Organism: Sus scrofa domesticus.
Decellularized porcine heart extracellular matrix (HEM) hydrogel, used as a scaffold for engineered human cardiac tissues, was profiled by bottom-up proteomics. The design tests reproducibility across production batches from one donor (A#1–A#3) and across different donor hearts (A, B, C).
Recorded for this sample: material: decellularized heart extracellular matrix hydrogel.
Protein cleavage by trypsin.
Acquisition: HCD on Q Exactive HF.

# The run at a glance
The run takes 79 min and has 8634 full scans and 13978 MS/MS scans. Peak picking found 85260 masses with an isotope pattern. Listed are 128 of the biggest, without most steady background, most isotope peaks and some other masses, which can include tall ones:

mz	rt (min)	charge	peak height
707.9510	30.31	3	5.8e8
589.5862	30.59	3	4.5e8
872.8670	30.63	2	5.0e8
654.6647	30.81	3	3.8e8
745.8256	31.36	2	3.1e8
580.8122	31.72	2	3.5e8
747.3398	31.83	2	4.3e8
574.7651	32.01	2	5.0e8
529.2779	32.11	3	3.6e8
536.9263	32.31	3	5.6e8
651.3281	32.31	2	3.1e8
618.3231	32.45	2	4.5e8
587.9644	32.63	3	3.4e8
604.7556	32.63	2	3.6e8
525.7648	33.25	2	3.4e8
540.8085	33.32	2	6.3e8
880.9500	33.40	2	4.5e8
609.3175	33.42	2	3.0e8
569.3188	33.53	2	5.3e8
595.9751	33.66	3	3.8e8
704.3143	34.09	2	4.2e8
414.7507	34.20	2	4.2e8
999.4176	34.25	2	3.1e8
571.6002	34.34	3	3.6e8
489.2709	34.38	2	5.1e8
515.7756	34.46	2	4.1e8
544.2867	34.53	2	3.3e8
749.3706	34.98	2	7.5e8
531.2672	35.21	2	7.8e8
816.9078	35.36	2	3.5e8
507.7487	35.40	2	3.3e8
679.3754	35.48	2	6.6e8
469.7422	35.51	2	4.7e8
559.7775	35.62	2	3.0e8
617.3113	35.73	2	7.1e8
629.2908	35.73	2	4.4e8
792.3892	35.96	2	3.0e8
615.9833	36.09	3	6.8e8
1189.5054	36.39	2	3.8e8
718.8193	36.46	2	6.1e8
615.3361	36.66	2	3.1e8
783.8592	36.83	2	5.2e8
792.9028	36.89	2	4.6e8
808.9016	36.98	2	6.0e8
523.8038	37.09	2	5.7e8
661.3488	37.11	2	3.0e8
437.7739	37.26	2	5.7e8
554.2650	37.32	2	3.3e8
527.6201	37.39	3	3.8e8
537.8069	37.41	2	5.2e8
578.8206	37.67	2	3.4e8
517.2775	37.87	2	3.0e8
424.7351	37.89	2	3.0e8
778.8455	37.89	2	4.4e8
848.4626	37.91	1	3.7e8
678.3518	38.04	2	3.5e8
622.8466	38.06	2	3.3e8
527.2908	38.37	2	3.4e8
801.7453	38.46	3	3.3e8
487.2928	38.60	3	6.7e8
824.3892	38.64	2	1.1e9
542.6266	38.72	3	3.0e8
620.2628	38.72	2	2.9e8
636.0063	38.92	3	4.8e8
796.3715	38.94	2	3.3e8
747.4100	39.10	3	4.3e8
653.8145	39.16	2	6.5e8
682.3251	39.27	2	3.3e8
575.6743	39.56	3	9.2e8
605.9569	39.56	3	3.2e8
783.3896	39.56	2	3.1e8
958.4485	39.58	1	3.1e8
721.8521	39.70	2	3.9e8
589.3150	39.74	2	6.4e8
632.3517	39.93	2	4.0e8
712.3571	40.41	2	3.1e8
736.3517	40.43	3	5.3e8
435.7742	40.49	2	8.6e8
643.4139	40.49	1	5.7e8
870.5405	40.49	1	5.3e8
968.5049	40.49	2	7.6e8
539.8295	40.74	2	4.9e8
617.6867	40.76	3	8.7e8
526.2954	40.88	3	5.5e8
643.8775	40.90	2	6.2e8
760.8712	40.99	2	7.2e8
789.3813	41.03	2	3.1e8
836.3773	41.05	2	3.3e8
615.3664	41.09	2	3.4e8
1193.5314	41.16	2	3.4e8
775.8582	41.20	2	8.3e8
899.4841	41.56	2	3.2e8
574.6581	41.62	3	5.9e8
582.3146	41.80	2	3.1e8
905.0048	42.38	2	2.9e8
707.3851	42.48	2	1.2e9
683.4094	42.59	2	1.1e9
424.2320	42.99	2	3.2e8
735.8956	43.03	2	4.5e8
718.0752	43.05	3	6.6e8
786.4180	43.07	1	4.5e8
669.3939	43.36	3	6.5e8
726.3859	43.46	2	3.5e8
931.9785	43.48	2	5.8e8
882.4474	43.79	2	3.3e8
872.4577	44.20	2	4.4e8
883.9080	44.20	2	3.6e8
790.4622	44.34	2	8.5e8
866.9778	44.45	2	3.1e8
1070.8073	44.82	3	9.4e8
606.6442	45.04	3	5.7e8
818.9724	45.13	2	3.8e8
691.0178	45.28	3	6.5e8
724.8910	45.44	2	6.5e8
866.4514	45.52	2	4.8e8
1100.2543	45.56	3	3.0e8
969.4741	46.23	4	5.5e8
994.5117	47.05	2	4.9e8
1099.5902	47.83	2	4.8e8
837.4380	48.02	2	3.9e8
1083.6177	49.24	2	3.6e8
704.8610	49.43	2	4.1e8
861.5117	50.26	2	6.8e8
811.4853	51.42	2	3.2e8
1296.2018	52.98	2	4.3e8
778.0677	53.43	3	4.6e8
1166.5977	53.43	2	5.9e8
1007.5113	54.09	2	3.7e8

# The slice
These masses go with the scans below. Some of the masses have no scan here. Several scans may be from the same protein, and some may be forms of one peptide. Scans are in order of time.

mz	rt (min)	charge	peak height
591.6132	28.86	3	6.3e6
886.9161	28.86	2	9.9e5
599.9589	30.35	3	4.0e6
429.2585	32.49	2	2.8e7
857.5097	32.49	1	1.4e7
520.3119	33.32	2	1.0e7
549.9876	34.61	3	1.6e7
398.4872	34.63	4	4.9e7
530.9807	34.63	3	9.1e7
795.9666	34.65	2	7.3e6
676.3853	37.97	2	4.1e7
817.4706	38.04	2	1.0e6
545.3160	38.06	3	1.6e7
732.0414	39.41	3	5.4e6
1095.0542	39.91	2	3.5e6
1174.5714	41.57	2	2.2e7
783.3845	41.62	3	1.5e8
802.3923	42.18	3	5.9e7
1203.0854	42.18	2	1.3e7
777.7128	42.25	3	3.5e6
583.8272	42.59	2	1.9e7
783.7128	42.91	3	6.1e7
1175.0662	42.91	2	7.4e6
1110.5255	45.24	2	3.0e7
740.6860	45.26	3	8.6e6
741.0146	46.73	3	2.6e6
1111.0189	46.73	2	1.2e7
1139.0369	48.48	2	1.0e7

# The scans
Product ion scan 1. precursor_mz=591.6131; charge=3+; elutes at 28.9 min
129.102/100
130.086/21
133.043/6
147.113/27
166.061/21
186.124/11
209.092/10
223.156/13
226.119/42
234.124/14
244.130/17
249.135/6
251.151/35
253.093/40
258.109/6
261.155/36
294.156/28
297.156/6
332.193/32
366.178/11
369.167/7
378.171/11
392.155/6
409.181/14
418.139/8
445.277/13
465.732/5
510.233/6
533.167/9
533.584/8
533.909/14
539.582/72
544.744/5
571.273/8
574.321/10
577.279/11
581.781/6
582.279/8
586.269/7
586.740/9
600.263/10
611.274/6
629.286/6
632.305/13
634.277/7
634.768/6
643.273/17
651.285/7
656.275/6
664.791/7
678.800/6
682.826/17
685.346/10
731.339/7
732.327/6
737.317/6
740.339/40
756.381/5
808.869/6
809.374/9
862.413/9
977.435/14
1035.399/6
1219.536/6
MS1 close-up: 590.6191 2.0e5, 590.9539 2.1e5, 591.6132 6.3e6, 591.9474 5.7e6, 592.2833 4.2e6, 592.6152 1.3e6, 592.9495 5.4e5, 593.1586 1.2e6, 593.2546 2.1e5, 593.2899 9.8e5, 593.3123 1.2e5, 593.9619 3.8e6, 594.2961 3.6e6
Putative peptide: (carb)-IHDTTGKDC(cam)QEIANK
Chance of being right: 0.85
From: Fibrinogen gamma chain (FGG, A0A8D1JIK3)
Peak annotations: 129.102 is a1, 130.086 is y1-NH3, 133.043 is imm(C(cam)), 147.113 is y1, 186.124 is internal-GK, 244.130 is y2-NH3, 253.093 is internal-HD, 258.109 is internal-QE, 261.155 is y2, 294.156 is b2, 332.193 is y3, 409.181 is b3, 418.139 is internal-C(cam)QE, 445.277 is y4, 510.233 is b4, 533.167 is internal-DC(cam)QE, 539.582 is y14^3, 574.321 is y5, 581.781 is y10^2, 582.279 is y10^2 M+1, 600.263 is b10^2, 611.274 is b5, 632.305 is y11^2, 656.275 is b11-NH3^2, 682.826 is y12^2, 685.346 is y6-NH3, 731.339 is y13-H2O^2, 740.339 is y13^2, 808.869 is y14^2, 809.374 is y14^2 M+1, 862.413 is y7, 977.435 is y8

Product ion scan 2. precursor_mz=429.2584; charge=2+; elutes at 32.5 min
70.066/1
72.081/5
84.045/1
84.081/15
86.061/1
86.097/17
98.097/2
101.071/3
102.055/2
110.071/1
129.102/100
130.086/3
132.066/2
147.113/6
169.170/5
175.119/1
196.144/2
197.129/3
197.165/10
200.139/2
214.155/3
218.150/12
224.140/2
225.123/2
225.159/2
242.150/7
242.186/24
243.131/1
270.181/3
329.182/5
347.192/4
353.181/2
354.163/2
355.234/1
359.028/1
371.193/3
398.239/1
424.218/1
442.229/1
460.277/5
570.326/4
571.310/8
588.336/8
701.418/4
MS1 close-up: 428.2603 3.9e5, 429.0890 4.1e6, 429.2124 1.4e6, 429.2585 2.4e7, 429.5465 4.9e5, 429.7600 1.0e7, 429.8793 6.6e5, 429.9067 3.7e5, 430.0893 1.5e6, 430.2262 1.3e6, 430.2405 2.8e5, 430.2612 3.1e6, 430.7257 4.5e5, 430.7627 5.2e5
Putative peptide: (cam)-VIQLEAK
Chance of being right: 0.90
From: Fibrinogen gamma chain (FGG, A0A8D1JIK3)
Peak annotations: 72.081 is imm(V), 84.045 is imm(E-H2O), 84.081 is imm(K-NH3), 86.097 is imm(L/I), 101.071 is imm(Q), 102.055 is imm(E), 129.102 is a1, 130.086 is y1-NH3, 147.113 is y1, 200.139 is y2-H2O, 214.155 is internal-IQ-CO, 218.150 is y2, 242.150 is internal-IQ, 242.186 is a2, 270.181 is b2, 329.182 is y3-H2O, 347.192 is y3, 353.181 is internal-QLE-H2O, 355.234 is internal-IQL, 371.193 is internal-QLE, 398.239 is b3, 442.229 is internal-QLEA, 460.277 is y4, 570.326 is y5-H2O, 571.310 is y5-NH3, 588.336 is y5, 701.418 is y6

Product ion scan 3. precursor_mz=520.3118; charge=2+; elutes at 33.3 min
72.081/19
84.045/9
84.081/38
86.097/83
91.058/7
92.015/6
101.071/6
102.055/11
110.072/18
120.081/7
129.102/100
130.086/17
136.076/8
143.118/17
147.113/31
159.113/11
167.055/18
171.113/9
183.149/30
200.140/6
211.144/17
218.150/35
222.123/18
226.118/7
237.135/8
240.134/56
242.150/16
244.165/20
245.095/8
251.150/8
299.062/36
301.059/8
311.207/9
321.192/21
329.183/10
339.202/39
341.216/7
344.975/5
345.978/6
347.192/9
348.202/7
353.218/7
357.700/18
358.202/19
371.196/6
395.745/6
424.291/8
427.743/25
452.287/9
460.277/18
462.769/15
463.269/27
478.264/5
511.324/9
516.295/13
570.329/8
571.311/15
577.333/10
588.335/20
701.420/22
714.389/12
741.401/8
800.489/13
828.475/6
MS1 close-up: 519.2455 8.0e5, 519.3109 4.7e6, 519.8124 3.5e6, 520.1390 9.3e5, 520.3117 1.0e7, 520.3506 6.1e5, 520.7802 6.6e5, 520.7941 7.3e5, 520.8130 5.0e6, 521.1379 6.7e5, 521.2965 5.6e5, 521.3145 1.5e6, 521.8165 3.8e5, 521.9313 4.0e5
Compared with scan 2, the neutral mass is about 182.11 Da heavier. Recurring here: that scan's y1, y2, y3, y4, y5 and y6. Shifted by that mass: scan 2's b2 to 452.287 (b4 here).
Putative peptide: (pyro)-QKVIQLEAK
Chance of being right: 0.99
From: Fibrinogen gamma chain (FGG, A0A8D1JIK3)
Peak annotations: 72.081 is imm(V), 84.045 is a1, 84.081 is imm(K-NH3), 86.097 is imm(L/I), 101.071 is imm(Q), 102.055 is imm(E), 129.102 is y1-H2O, 130.086 is y1-NH3, 147.113 is y1, 200.140 is y2-H2O, 218.150 is y2, 222.123 is b2-H2O, 240.134 is b2, 242.150 is internal-IQ, 311.207 is a3, 321.192 is b3-H2O, 329.183 is y3-H2O, 339.202 is b3, 341.216 is internal-VIQ, 347.192 is y3, 371.196 is internal-QLE, 424.291 is a4, 452.287 is b4, 460.277 is y4, 570.329 is y5-H2O, 571.311 is y5-NH3, 588.335 is y5, 701.420 is y6, 800.489 is y7

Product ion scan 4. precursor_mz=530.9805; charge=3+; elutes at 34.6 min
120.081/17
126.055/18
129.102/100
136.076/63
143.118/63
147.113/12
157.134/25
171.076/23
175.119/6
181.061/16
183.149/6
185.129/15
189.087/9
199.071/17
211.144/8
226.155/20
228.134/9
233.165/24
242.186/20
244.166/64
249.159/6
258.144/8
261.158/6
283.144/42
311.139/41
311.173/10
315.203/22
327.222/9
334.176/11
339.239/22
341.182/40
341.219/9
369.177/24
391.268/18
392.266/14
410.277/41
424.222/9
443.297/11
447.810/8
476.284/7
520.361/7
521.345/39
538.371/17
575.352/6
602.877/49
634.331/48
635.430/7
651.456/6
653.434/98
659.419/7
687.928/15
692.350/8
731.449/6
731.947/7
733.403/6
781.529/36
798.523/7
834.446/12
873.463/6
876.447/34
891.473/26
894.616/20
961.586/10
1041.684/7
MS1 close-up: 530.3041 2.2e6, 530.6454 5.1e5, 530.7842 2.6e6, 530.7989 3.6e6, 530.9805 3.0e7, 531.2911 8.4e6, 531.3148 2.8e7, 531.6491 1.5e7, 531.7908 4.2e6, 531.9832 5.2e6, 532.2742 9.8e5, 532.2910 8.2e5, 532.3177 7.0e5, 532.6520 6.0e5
Putative peptide: ESGLYFIKPLKAPK
Chance of being right: 0.99
From: Fibrinogen gamma chain (FGG, A0A8D1JIK3)
Peak annotations: 120.081 is imm(F), 129.102 is y1-H2O, 136.076 is imm(Y), 147.113 is y1, 189.087 is a2, 199.071 is b2-H2O, 226.155 is y2-H2O, 244.166 is y2, 258.144 is internal-SGL, 315.203 is y3, 327.222 is y6^2, 334.176 is internal-GLY, 339.239 is internal-IKP, 369.177 is b4-H2O, 391.268 is y7^2, 410.277 is internal-PLKA, 424.222 is internal-LYF, 443.297 is y4, 447.810 is y8^2, 521.345 is y9^2, 602.877 is y10^2, 653.434 is y6, 659.419 is y11^2, 687.928 is y12^2, 731.449 is y13^2, 731.947 is y13^2 M+1, 781.529 is y7, 894.616 is y8, 1041.684 is y9

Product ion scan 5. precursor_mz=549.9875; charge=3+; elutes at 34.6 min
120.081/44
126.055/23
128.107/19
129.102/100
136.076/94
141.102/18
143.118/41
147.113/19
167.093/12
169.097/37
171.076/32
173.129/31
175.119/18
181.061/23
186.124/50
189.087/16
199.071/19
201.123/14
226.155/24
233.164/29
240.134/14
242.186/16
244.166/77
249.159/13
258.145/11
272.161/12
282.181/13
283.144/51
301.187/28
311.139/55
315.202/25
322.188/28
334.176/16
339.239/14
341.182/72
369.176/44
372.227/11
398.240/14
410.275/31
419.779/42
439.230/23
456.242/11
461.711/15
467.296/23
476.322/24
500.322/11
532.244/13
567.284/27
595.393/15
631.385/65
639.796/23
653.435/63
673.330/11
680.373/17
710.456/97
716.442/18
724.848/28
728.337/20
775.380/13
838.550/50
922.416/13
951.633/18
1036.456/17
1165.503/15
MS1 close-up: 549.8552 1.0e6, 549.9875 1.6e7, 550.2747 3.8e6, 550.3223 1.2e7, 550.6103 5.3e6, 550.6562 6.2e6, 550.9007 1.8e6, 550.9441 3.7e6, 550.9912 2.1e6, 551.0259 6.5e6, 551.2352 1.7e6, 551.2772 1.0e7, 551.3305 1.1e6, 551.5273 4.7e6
Relative to scan 4, this peptide measures about 57.02 Da heavier. Recurring here: that scan's y1, y2 and y3. Shifted by that mass, divided by the ion's charge: that scan's y4 to 500.322, y6 to 710.456, y7 to 838.550, y7^2 to 419.779, y8 to 951.633.
Putative peptide: ESGLYFIKPLK(cam)APK
Chance of being right: 0.70
From: Fibrinogen gamma chain (FGG, A0A8D1JIK3), if the peptide is right
Peak annotations: 120.081 is imm(F), 129.102 is y1-H2O, 136.076 is imm(Y), 147.113 is y1, 189.087 is a2, 199.071 is b2-H2O, 226.155 is y2-H2O, 240.134 is internal-SGL-H2O, 244.166 is y2, 258.145 is internal-SGL, 315.202 is y3, 334.176 is internal-GLY, 339.239 is internal-IKP, 369.176 is b4-H2O, 419.779 is y7^2, 467.296 is internal-PLK(cam)A, 476.322 is y8^2, 500.322 is y4, 532.244 is b5-H2O, 631.385 is y10^2, 710.456 is y6, 716.442 is y12^2, 838.550 is y7, 951.633 is y8

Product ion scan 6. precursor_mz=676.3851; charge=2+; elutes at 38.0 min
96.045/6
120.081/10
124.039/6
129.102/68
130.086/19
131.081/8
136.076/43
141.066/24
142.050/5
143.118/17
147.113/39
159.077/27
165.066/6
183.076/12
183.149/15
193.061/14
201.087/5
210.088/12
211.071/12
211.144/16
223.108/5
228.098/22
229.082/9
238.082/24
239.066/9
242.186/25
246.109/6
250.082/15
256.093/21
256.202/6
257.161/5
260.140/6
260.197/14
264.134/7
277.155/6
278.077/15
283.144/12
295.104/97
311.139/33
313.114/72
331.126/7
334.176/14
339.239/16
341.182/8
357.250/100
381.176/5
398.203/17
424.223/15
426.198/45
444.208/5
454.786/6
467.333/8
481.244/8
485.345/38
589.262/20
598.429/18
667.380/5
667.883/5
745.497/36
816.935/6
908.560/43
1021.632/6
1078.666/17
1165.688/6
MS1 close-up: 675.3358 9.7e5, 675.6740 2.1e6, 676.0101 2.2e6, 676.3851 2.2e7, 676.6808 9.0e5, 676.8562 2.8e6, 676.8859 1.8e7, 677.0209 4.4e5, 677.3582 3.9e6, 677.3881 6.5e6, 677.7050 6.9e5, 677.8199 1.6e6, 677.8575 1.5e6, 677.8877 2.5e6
Putative peptide: (cam)-ESGLYFIKPLK
Chance of being right: 0.80
Other possibilities: E(cam)SGLYFIKPLK (prob. 0.05)
These differ only in where the modification sits.
From: Fibrinogen gamma chain (FGG, A0A8D1JIK3)
Peak annotations for the leading candidate: 120.081 is imm(F), 129.102 is y1-H2O, 130.086 is y1-NH3, 136.076 is imm(Y), 147.113 is y1, 159.077 is a1, 183.149 is internal-PL-CO, 211.144 is internal-PL, 242.186 is y2-H2O, 246.109 is a2, 256.093 is b2-H2O, 260.197 is y2, 277.155 is internal-LY, 283.144 is internal-YF-CO, 311.139 is internal-YF, 313.114 is b3-H2O, 331.126 is b3, 334.176 is internal-GLY, 339.239 is y3-H2O, 357.250 is y3, 424.223 is internal-LYF, 426.198 is b4-H2O, 444.208 is b4, 454.786 is y7^2, 467.333 is y4-H2O, 481.244 is internal-GLYF, 485.345 is y4, 589.262 is b5-H2O, 598.429 is y5, 667.380 is prec-H2O^2, 667.883 is prec-H2O^2 M+1, 745.497 is y6, 908.560 is y7, 1078.666 is y9, 1165.688 is y10

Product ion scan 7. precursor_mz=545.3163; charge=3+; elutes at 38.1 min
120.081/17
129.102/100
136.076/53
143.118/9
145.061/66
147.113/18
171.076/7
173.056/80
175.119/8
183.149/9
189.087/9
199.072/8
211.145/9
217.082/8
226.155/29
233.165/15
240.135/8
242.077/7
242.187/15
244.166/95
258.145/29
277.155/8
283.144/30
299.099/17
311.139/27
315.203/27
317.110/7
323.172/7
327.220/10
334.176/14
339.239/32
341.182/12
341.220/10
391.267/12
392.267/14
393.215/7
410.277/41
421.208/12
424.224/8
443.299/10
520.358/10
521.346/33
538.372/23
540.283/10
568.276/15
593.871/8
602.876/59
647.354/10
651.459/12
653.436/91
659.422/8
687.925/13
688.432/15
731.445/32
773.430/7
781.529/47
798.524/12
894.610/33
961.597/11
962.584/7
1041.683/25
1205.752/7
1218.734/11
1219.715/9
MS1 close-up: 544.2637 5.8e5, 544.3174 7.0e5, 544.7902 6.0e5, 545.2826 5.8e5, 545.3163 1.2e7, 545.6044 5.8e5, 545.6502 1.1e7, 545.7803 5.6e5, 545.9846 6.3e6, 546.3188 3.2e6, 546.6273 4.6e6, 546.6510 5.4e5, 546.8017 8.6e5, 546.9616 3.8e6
Compared with scan 4, this peptide measures about 43.01 Da heavier. Recurring here: that scan's y7^2, y8, y9, y9^2, y10^2, y11^2, y12^2 and y13^2.
Putative peptide: (carb)-ESGLYFIKPLKAPK
Chance of being right: 0.90
From: Fibrinogen gamma chain (FGG, A0A8D1JIK3)
Peak annotations: 120.081 is imm(F), 129.102 is y1-H2O, 136.076 is imm(Y), 145.061 is a1, 147.113 is y1, 173.056 is b1, 183.149 is internal-PL-CO, 211.145 is internal-PL, 226.155 is y2-H2O, 240.135 is internal-SGL-H2O, 242.077 is b2-H2O, 242.187 is internal-IK, 244.166 is y2, 258.145 is internal-SGL, 277.155 is internal-LY, 283.144 is internal-YF-CO, 299.099 is b3-H2O, 311.139 is internal-YF, 315.203 is y3, 317.110 is b3, 327.220 is y6^2, 334.176 is internal-GLY, 339.239 is internal-IKP, 391.267 is y7^2, 410.277 is internal-PLKA, 421.208 is internal-SGLY, 424.224 is internal-LYF, 443.299 is y4, 521.346 is y9^2, 602.876 is y10^2, 653.436 is y6, 659.422 is y11^2, 687.925 is y12^2, 688.432 is y12^2 M+1, 731.445 is y13^2, 781.529 is y7, 894.610 is y8, 1041.683 is y9

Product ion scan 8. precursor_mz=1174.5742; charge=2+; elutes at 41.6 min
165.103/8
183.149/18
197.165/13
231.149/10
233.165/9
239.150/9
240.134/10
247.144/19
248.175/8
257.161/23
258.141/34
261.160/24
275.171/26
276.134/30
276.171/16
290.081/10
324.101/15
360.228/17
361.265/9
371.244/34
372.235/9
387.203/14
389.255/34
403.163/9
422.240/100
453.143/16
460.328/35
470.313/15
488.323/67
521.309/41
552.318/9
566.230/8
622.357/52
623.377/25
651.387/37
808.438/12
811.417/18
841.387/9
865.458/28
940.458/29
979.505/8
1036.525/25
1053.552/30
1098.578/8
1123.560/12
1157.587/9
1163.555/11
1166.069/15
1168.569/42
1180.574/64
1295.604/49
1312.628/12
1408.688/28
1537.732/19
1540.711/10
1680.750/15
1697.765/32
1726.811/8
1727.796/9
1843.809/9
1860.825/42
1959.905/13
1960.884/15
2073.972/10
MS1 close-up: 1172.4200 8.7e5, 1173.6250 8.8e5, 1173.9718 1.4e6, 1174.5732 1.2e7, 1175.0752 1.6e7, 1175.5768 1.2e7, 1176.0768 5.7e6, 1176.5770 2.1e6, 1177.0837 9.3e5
Putative peptide: KFLVYC(cam)EIDGSGNGWTVFQK
Chance of being right: 0.99
From: Fibrinogen gamma chain (FGG, A0A8D1JIK3)
Peak annotations: 233.165 is internal-FL-CO, 247.144 is internal-VF, 248.175 is a2, 257.161 is y2-H2O, 258.141 is y2-NH3, 261.160 is internal-FL, 275.171 is y2, 276.134 is internal-FQ, 276.171 is b2, 290.081 is internal-C(cam)E, 324.101 is internal-YC(cam), 360.228 is internal-FLV, 361.265 is a3, 371.244 is b3-H2O, 387.203 is internal-WTV, 389.255 is b3, 403.163 is internal-C(cam)EI, 422.240 is y3, 453.143 is internal-YC(cam)E, 460.328 is a4, 470.313 is b4-H2O, 488.323 is b4, 521.309 is y4, 566.230 is internal-YC(cam)EI, 622.357 is y5, 651.387 is b5, 808.438 is y6, 811.417 is b6, 865.458 is y7, 940.458 is b7, 979.505 is y8, 1036.525 is y9, 1053.552 is b8, 1123.560 is y10, 1163.555 is y11-NH3, 1166.069 is prec-NH3^2, 1168.569 is b9, 1180.574 is y11, 1295.604 is y12, 1312.628 is b11, 1408.688 is y13, 1537.732 is y14, 1540.711 is b14, 1680.750 is y15-NH3, 1697.765 is y15, 1843.809 is y16-NH3, 1860.825 is y16, 1959.905 is y17, 2073.972 is b18

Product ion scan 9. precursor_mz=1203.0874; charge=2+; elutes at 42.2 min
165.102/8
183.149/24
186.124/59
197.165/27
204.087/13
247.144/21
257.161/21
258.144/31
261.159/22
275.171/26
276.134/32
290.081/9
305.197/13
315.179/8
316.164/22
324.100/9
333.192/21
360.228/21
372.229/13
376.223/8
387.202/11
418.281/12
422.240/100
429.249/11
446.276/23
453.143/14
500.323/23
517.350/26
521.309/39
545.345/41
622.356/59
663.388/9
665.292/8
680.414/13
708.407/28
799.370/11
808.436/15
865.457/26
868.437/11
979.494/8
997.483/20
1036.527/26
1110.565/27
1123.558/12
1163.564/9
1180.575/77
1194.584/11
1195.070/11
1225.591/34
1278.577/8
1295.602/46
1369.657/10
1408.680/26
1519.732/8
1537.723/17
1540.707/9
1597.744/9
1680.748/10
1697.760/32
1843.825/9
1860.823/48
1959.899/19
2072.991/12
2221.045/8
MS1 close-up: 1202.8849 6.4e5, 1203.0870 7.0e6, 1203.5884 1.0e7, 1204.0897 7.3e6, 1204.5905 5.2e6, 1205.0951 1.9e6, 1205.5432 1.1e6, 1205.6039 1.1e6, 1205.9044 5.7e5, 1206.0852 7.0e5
Against scan 8, this peptide measures about 57.03 Da heavier. Recurring here: that scan's y10, y11, y12, y13, y14, y15, y16 and y17. Shifted by that mass: that scan's b2 to 333.192, b3 to 446.276, b4 to 545.345, b5 to 708.407, b6 to 868.437.
Putative peptide: (cam)-KFLVYC(cam)EIDGSGNGWTVFQK
Chance of being right: 0.90
From: Fibrinogen gamma chain (FGG, A0A8D1JIK3)
Peak annotations: 186.124 is b1, 247.144 is internal-VF, 257.161 is y2-H2O, 258.144 is y2-NH3, 261.159 is internal-FL, 275.171 is y2, 276.134 is internal-FQ, 290.081 is internal-C(cam)E, 305.197 is a2, 315.179 is b2-H2O, 316.164 is b2-NH3, 324.100 is internal-YC(cam), 333.192 is b2, 360.228 is internal-FLV, 376.223 is internal-LVY, 387.202 is internal-WTV, 418.281 is a3, 422.240 is y3, 429.249 is b3-NH3, 446.276 is b3, 453.143 is internal-YC(cam)E, 517.350 is a4, 521.309 is y4, 545.345 is b4, 622.356 is y5, 680.414 is a5, 708.407 is b5, 799.370 is b14^2, 808.436 is y6, 865.457 is y7, 868.437 is b6, 979.494 is y8, 997.483 is b7, 1036.527 is y9, 1110.565 is b8, 1123.558 is y10, 1180.575 is y11, 1225.591 is b9, 1278.577 is y12-NH3, 1295.602 is y12, 1369.657 is b11, 1408.680 is y13, 1537.723 is y14, 1540.707 is b13, 1597.744 is b14, 1680.748 is y15-NH3, 1697.760 is y15, 1860.823 is y16, 1959.899 is y17, 2072.991 is y18

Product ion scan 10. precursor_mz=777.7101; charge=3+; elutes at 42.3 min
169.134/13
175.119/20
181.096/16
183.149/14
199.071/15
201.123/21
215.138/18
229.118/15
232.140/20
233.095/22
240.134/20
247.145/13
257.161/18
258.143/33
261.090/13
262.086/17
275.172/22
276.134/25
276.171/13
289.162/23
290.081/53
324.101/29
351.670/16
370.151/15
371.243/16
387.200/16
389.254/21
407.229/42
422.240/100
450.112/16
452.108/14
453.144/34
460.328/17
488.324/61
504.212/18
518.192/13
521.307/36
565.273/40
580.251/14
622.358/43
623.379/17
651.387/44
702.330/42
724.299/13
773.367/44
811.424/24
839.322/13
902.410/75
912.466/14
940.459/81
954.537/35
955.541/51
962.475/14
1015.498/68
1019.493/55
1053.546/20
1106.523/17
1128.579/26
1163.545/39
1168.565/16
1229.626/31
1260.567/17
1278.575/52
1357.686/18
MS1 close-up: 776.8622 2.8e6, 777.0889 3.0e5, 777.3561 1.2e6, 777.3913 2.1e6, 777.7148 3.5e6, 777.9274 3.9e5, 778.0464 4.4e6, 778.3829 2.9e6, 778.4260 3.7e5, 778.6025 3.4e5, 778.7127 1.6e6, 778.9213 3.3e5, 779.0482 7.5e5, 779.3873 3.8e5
Against scan 8, this peptide measures about 17.03 Da lighter. Shared peaks include scan 8's b6, b7, b8, b9, y2, y3, y4 and y5. Moved by the same mass: that scan's y8 to 962.475, y9 to 1019.493, y10 to 1106.523, y11 to 1163.545, y12 to 1278.575.
Putative peptide: KFLVYC(cam)EIDGSGN(-nh3)GWTVFQK
Chance of being right: 0.70
From: Fibrinogen gamma chain (FGG, A0A8D1JIK3), if the peptide is right
Peak annotations: 201.123 is internal-TV, 229.118 is internal-ID, 247.145 is internal-VF, 257.161 is y2-H2O, 258.143 is y2-NH3, 262.086 is internal-C(cam)E-CO, 275.172 is y2, 276.134 is internal-FQ, 276.171 is b2, 290.081 is internal-C(cam)E, 324.101 is internal-YC(cam), 371.243 is b3-H2O, 387.200 is internal-WTV, 389.254 is b3, 422.240 is y3, 453.144 is internal-YC(cam)E, 460.328 is a4, 488.324 is b4, 518.192 is internal-C(cam)EID, 521.307 is y4, 622.358 is y5, 651.387 is b5, 811.424 is b6, 912.466 is a7, 940.459 is b7, 962.475 is y8, 1019.493 is y9, 1053.546 is b8, 1106.523 is y10, 1163.545 is y11, 1168.565 is b9, 1260.567 is y12-H2O, 1278.575 is y12

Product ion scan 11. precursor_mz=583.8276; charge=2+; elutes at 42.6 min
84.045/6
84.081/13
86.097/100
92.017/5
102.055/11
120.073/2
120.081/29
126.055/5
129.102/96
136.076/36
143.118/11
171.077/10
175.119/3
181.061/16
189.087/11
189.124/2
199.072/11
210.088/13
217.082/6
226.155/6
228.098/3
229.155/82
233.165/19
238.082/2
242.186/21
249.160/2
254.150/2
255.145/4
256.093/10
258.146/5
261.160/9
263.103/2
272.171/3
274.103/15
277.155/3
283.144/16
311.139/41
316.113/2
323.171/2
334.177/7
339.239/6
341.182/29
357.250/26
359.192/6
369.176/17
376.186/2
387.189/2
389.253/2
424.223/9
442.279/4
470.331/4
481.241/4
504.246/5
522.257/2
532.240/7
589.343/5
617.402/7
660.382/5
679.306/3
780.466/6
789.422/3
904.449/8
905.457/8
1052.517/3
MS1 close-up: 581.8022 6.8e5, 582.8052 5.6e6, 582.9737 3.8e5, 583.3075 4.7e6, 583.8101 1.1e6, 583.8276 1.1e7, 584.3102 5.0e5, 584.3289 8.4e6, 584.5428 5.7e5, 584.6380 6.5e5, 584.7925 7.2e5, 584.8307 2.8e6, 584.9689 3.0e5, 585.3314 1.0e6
Compared with scan 4, the neutral mass is about 424.28 Da lighter. Moved by the same mass: scan 4's y6 to 229.155 (y2 here), y7 to 357.250 (y3 here), y8 to 470.331 (y4 here), y9 to 617.402 (y5 here).
Putative peptide: ESGLYFIKPL
Chance of being right: 0.99
From: Fibrinogen gamma chain (FGG, A0A8D1JIK3)
Peak annotations: 84.045 is imm(E-H2O), 84.081 is imm(K-NH3), 86.097 is imm(L/I), 102.055 is a1, 120.081 is imm(F), 136.076 is imm(Y), 189.087 is a2, 199.072 is b2-H2O, 217.082 is b2, 226.155 is internal-KP, 229.155 is y2, 233.165 is internal-FI-CO, 242.186 is internal-IK, 249.160 is internal-LY-CO, 256.093 is b3-H2O, 258.146 is internal-SGL, 261.160 is internal-FI, 274.103 is b3, 277.155 is internal-LY, 283.144 is internal-YF-CO, 311.139 is internal-YF, 334.177 is internal-GLY, 339.239 is y3-H2O, 357.250 is y3, 359.192 is a4, 369.176 is b4-H2O, 387.189 is b4, 389.253 is internal-FIK, 424.223 is internal-LYF, 470.331 is y4, 481.241 is internal-GLYF, 532.240 is b5-H2O, 617.402 is y5, 679.306 is b6-H2O, 780.466 is y6

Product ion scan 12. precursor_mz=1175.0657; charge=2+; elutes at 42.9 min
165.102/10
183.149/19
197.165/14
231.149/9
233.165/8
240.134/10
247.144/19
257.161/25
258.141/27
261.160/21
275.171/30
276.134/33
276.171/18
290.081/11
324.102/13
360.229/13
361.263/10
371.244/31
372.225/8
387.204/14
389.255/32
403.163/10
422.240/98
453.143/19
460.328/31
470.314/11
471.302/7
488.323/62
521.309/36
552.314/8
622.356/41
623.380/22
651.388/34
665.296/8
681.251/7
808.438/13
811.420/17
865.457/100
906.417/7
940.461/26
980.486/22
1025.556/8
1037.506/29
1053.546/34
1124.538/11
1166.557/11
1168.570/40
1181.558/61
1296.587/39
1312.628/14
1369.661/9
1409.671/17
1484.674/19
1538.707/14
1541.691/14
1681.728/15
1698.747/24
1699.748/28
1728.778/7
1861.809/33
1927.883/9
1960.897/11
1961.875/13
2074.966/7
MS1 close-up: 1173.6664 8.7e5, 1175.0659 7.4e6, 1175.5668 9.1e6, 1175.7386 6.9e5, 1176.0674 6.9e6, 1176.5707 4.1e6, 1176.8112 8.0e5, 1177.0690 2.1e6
Against scan 8, the neutral mass is about 0.98 Da heavier. Shared peaks include scan 8's b9, b11, y2, y3, y4, y5, y6 and y7. Moved by the same mass: that scan's b14 to 1541.691, b18 to 2074.966, y8 to 980.486, y9 to 1037.506, y10 to 1124.538.
Putative peptide: KFLVYC(cam)EIDGSGN(deam)GWTVFQK
Chance of being right: 0.99
From: Fibrinogen gamma chain (FGG, A0A8D1JIK3)
Peak annotations: 233.165 is internal-FL-CO, 247.144 is internal-VF, 257.161 is y2-H2O, 261.160 is internal-FL, 275.171 is y2, 276.134 is internal-FQ, 276.171 is b2, 290.081 is internal-C(cam)E, 324.102 is internal-YC(cam), 360.229 is internal-FLV, 361.263 is a3, 371.244 is b3-H2O, 372.225 is b3-NH3, 387.204 is internal-WTV, 389.255 is b3, 403.163 is internal-C(cam)EI, 422.240 is y3, 453.143 is internal-YC(cam)E, 460.328 is a4, 470.314 is b4-H2O, 471.302 is b4-NH3, 488.323 is b4, 521.309 is y4, 622.356 is y5, 651.388 is b5, 808.438 is y6, 811.420 is b6, 865.457 is y7, 940.461 is b7, 980.486 is y8, 1025.556 is a8, 1037.506 is y9, 1053.546 is b8, 1124.538 is y10, 1166.557 is prec-NH3^2, 1168.570 is b9, 1181.558 is y11, 1296.587 is y12, 1312.628 is b11, 1409.671 is y13, 1484.674 is b13, 1538.707 is y14, 1541.691 is b14, 1681.728 is y15-NH3, 1698.747 is y15, 1699.748 is y15 M+1, 1861.809 is y16, 1927.883 is b17, 2074.966 is b18

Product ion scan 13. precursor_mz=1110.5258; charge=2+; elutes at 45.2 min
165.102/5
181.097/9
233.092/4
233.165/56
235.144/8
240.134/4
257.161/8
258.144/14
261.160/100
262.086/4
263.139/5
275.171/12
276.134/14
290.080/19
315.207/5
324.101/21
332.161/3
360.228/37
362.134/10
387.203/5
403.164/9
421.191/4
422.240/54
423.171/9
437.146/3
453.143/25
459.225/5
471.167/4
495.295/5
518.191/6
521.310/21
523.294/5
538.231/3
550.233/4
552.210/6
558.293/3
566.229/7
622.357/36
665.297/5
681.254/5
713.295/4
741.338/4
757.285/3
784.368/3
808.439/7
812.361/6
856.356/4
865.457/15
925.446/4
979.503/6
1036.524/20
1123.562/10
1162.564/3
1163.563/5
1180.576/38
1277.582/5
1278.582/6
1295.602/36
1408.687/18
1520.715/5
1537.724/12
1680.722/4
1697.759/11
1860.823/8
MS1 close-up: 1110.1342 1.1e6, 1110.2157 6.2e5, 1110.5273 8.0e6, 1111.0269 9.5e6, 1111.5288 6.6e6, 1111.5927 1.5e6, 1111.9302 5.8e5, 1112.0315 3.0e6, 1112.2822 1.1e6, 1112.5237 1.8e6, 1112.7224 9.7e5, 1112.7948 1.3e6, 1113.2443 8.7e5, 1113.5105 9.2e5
Compared with scan 8, this peptide measures about 128.10 Da lighter. Recurring here: scan 8's y9, y10, y11, y12, y13, y14, y15 and y16. Moved by the same mass: that scan's b3 to 261.160 (b2 here), b4 to 360.228 (b3 here), b5 to 523.294 (b4 here), b7 to 812.361 (b6 here), b8 to 925.446 (b7 here).
Putative peptide: FLVYC(cam)EIDGSGNGWTVFQK
Chance of being right: 0.99
From: Fibrinogen gamma chain (FGG, A0A8D1JIK3)
Peak annotations: 233.165 is a2, 235.144 is internal-VY-CO, 257.161 is y2-H2O, 258.144 is y2-NH3, 261.160 is b2, 262.086 is internal-C(cam)E-CO, 263.139 is internal-VY, 275.171 is y2, 276.134 is internal-FQ, 290.080 is internal-C(cam)E, 324.101 is internal-YC(cam), 360.228 is b3, 387.203 is internal-WTV, 403.164 is internal-C(cam)EI, 422.240 is y3, 423.171 is internal-VYC(cam), 453.143 is internal-YC(cam)E, 495.295 is a4, 518.191 is internal-C(cam)EID, 521.310 is y4, 523.294 is b4, 552.210 is internal-VYC(cam)E, 566.229 is internal-YC(cam)EI, 622.357 is y5, 784.368 is a6, 808.439 is y6, 812.361 is b6, 865.457 is y7, 925.446 is b7, 979.503 is y8, 1036.524 is y9, 1123.562 is y10, 1162.564 is y11-H2O, 1163.563 is y11-H2O M+1, 1180.576 is y11, 1277.582 is y12-H2O, 1278.582 is y12-NH3, 1295.602 is y12, 1408.687 is y13, 1520.715 is y14-NH3, 1537.724 is y14, 1680.722 is y15-NH3, 1697.759 is y15, 1860.823 is y16

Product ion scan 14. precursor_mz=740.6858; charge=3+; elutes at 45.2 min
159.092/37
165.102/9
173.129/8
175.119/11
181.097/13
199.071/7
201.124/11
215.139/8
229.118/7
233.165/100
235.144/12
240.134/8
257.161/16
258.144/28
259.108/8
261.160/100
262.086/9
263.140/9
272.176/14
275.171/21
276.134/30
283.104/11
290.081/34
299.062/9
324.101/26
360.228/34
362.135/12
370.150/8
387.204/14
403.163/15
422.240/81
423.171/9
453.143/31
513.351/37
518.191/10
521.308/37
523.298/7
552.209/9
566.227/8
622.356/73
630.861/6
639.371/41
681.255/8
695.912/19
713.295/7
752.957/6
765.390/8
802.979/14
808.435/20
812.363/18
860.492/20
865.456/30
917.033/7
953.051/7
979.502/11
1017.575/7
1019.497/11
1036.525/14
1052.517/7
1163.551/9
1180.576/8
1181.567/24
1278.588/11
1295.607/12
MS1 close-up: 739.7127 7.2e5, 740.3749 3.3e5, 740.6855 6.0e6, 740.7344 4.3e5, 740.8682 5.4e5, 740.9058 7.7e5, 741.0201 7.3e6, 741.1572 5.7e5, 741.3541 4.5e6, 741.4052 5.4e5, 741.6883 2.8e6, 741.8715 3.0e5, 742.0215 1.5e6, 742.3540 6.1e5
Same neutral mass as scan 13, in a different charge state and at about the same time. The peaks in common include scan 13's y4, y5, y6, y7, y8, y9, y11 and y12.
Putative peptide: FLVYC(cam)EIDGSGNGWTVFQK
Chance of being right: 0.99
From: Fibrinogen gamma chain (FGG, A0A8D1JIK3)
Peak annotations: 159.092 is imm(W), 173.129 is internal-TV-CO, 201.124 is internal-TV, 229.118 is internal-ID, 233.165 is a2, 235.144 is internal-VY-CO, 257.161 is y2-H2O, 258.144 is y2-NH3, 261.160 is b2, 262.086 is internal-C(cam)E-CO, 263.140 is internal-VY, 275.171 is y2, 276.134 is internal-FQ, 290.081 is internal-C(cam)E, 324.101 is internal-YC(cam), 360.228 is b3, 387.204 is internal-WTV, 403.163 is internal-C(cam)EI, 422.240 is y3, 423.171 is internal-VYC(cam), 453.143 is internal-YC(cam)E, 518.191 is internal-C(cam)EID, 521.308 is y4, 552.209 is internal-VYC(cam)E, 566.227 is internal-YC(cam)EI, 622.356 is y5, 808.435 is y6, 812.363 is b6, 865.456 is y7, 979.502 is y8, 1019.497 is y9-NH3, 1036.525 is y9, 1163.551 is y11-NH3, 1180.576 is y11, 1295.607 is y12

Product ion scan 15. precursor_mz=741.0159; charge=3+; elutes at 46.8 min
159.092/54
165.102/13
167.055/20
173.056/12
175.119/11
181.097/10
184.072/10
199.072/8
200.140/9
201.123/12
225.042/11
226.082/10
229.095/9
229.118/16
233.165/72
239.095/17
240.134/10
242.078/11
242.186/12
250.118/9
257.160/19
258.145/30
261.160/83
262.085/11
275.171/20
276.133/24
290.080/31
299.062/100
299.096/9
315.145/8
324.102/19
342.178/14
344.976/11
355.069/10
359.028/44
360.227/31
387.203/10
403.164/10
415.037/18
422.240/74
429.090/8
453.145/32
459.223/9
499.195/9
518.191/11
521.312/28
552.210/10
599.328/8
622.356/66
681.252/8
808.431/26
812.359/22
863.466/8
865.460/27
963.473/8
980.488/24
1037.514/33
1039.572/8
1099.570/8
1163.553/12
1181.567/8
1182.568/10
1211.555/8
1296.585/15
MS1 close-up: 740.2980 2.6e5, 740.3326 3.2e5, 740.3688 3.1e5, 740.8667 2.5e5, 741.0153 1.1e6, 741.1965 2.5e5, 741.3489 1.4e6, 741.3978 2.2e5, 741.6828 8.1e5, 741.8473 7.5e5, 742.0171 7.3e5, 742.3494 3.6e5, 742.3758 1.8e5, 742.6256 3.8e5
Against scan 13, this peptide measures about 0.99 Da heavier. Shared peaks include that scan's b3, b6, y2, y3, y4, y5, y6 and y7. Shifted by that mass: scan 13's y8 to 980.488, y9 to 1037.514, y11 to 1181.567, y12 to 1296.585.
Putative peptide: FLVYC(cam)EIDGSGN(deam)GWTVFQK
Chance of being right: 0.99
From: Fibrinogen gamma chain (FGG, A0A8D1JIK3)
Peak annotations: 159.092 is imm(W), 173.056 is internal-DG, 201.123 is internal-TV, 229.118 is internal-ID, 233.165 is a2, 257.160 is y2-H2O, 258.145 is y2-NH3, 261.160 is b2, 262.085 is internal-C(cam)E-CO, 275.171 is y2, 276.133 is internal-FQ, 290.080 is internal-C(cam)E, 324.102 is internal-YC(cam), 360.227 is b3, 387.203 is internal-WTV, 403.164 is internal-C(cam)EI, 422.240 is y3, 453.145 is internal-YC(cam)E, 518.191 is internal-C(cam)EID, 521.312 is y4, 552.210 is internal-VYC(cam)E, 622.356 is y5, 808.431 is y6, 812.359 is b6, 865.460 is y7, 963.473 is y8-NH3, 980.488 is y8, 1037.514 is y9, 1163.553 is y11-H2O, 1181.567 is y11, 1182.568 is y11 M+1, 1296.585 is y12

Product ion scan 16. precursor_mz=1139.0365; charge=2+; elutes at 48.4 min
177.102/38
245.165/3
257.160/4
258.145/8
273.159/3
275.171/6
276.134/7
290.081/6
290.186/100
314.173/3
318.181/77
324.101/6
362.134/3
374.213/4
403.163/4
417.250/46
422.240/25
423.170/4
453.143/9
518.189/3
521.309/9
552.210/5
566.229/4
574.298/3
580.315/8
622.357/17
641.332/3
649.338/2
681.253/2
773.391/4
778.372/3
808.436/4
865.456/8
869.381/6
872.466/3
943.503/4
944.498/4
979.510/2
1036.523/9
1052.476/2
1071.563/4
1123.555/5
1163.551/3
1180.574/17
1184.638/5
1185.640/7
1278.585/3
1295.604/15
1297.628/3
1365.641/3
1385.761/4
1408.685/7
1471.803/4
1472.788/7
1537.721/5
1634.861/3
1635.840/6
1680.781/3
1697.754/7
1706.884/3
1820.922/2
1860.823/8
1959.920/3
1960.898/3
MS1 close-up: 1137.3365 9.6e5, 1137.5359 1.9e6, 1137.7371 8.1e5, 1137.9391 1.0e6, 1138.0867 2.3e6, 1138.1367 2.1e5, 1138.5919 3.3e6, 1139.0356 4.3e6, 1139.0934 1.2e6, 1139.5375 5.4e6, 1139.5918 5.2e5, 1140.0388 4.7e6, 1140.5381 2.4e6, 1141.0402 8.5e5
Against scan 13, this peptide measures about 57.02 Da heavier. Shared peaks include that scan's y9, y10, y11, y12, y13, y14, y15 and y16. Shifted by that mass: scan 13's b2 to 318.181, b3 to 417.250, b4 to 580.315, b6 to 869.381.
Putative peptide: (cam)-FLVYC(cam)EIDGSGNGWTVFQK
Chance of being right: 0.75
From: Fibrinogen gamma chain (FGG, A0A8D1JIK3), if the peptide is right
Peak annotations: 177.102 is a1, 257.160 is y2-H2O, 258.145 is y2-NH3, 275.171 is y2, 276.134 is internal-FQ, 290.081 is internal-C(cam)E, 290.186 is a2, 318.181 is b2, 324.101 is internal-YC(cam), 403.163 is internal-C(cam)EI, 417.250 is b3, 422.240 is y3, 423.170 is internal-VYC(cam), 453.143 is internal-YC(cam)E, 518.189 is internal-C(cam)EID, 521.309 is y4, 552.210 is internal-VYC(cam)E, 566.229 is internal-YC(cam)EI, 580.315 is b4, 622.357 is y5, 808.436 is y6, 865.456 is y7, 869.381 is b6, 1036.523 is y9, 1123.555 is y10, 1163.551 is y11-NH3, 1180.574 is y11, 1278.585 is y12-NH3, 1295.604 is y12, 1408.685 is y13, 1537.721 is y14, 1697.754 is y15, 1860.823 is y16

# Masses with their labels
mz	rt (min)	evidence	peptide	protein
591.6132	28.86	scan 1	(carb)-IHDTTGKDC(cam)QEIANK	FGG
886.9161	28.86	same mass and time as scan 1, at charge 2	(carb)-IHDTTGKDC(cam)QEIANK	FGG
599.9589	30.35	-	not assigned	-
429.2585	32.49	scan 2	(cam)-VIQLEAK	FGG
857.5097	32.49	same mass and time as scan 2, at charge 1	(cam)-VIQLEAK	FGG
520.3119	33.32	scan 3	(pyro)-QKVIQLEAK	FGG
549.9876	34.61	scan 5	ESGLYFIKPLK(cam)APK (uncertain)	FGG, if the peptide is right
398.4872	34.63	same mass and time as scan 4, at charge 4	ESGLYFIKPLKAPK	FGG
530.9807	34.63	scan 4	ESGLYFIKPLKAPK	FGG
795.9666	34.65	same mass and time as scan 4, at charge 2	ESGLYFIKPLKAPK	FGG
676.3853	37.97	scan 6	(cam)-ESGLYFIKPLK (site uncertain)	FGG
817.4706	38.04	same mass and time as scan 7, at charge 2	(carb)-ESGLYFIKPLKAPK	FGG
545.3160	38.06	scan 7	(carb)-ESGLYFIKPLKAPK	FGG
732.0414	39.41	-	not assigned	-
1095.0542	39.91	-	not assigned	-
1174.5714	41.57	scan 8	KFLVYC(cam)EIDGSGNGWTVFQK	FGG
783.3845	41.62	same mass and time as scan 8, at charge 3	KFLVYC(cam)EIDGSGNGWTVFQK	FGG
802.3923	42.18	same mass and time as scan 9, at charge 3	(cam)-KFLVYC(cam)EIDGSGNGWTVFQK	FGG
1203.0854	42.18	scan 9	(cam)-KFLVYC(cam)EIDGSGNGWTVFQK	FGG
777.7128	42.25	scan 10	KFLVYC(cam)EIDGSGN(-nh3)GWTVFQK (uncertain)	FGG, if the peptide is right
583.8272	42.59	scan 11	ESGLYFIKPL	FGG
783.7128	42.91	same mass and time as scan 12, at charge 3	KFLVYC(cam)EIDGSGN(deam)GWTVFQK	FGG
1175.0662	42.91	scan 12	KFLVYC(cam)EIDGSGN(deam)GWTVFQK	FGG
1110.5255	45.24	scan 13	FLVYC(cam)EIDGSGNGWTVFQK	FGG
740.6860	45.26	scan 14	FLVYC(cam)EIDGSGNGWTVFQK	FGG
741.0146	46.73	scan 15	FLVYC(cam)EIDGSGN(deam)GWTVFQK	FGG
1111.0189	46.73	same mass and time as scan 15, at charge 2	FLVYC(cam)EIDGSGN(deam)GWTVFQK	FGG
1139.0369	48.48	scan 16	(cam)-FLVYC(cam)EIDGSGNGWTVFQK (uncertain)	FGG, if the peptide is right

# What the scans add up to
- Scans 1, 2, 3, 4, 6, 7, 8, 9, 11, 12, 13, 14 and 15: 8 peptides of Fibrinogen gamma chain (FGG, A0A8D1JIK3). These scans cover residues 153-161, 172-186 and 190-223 of its 454 residues. Scans 5, 10 and 16 may belong here too.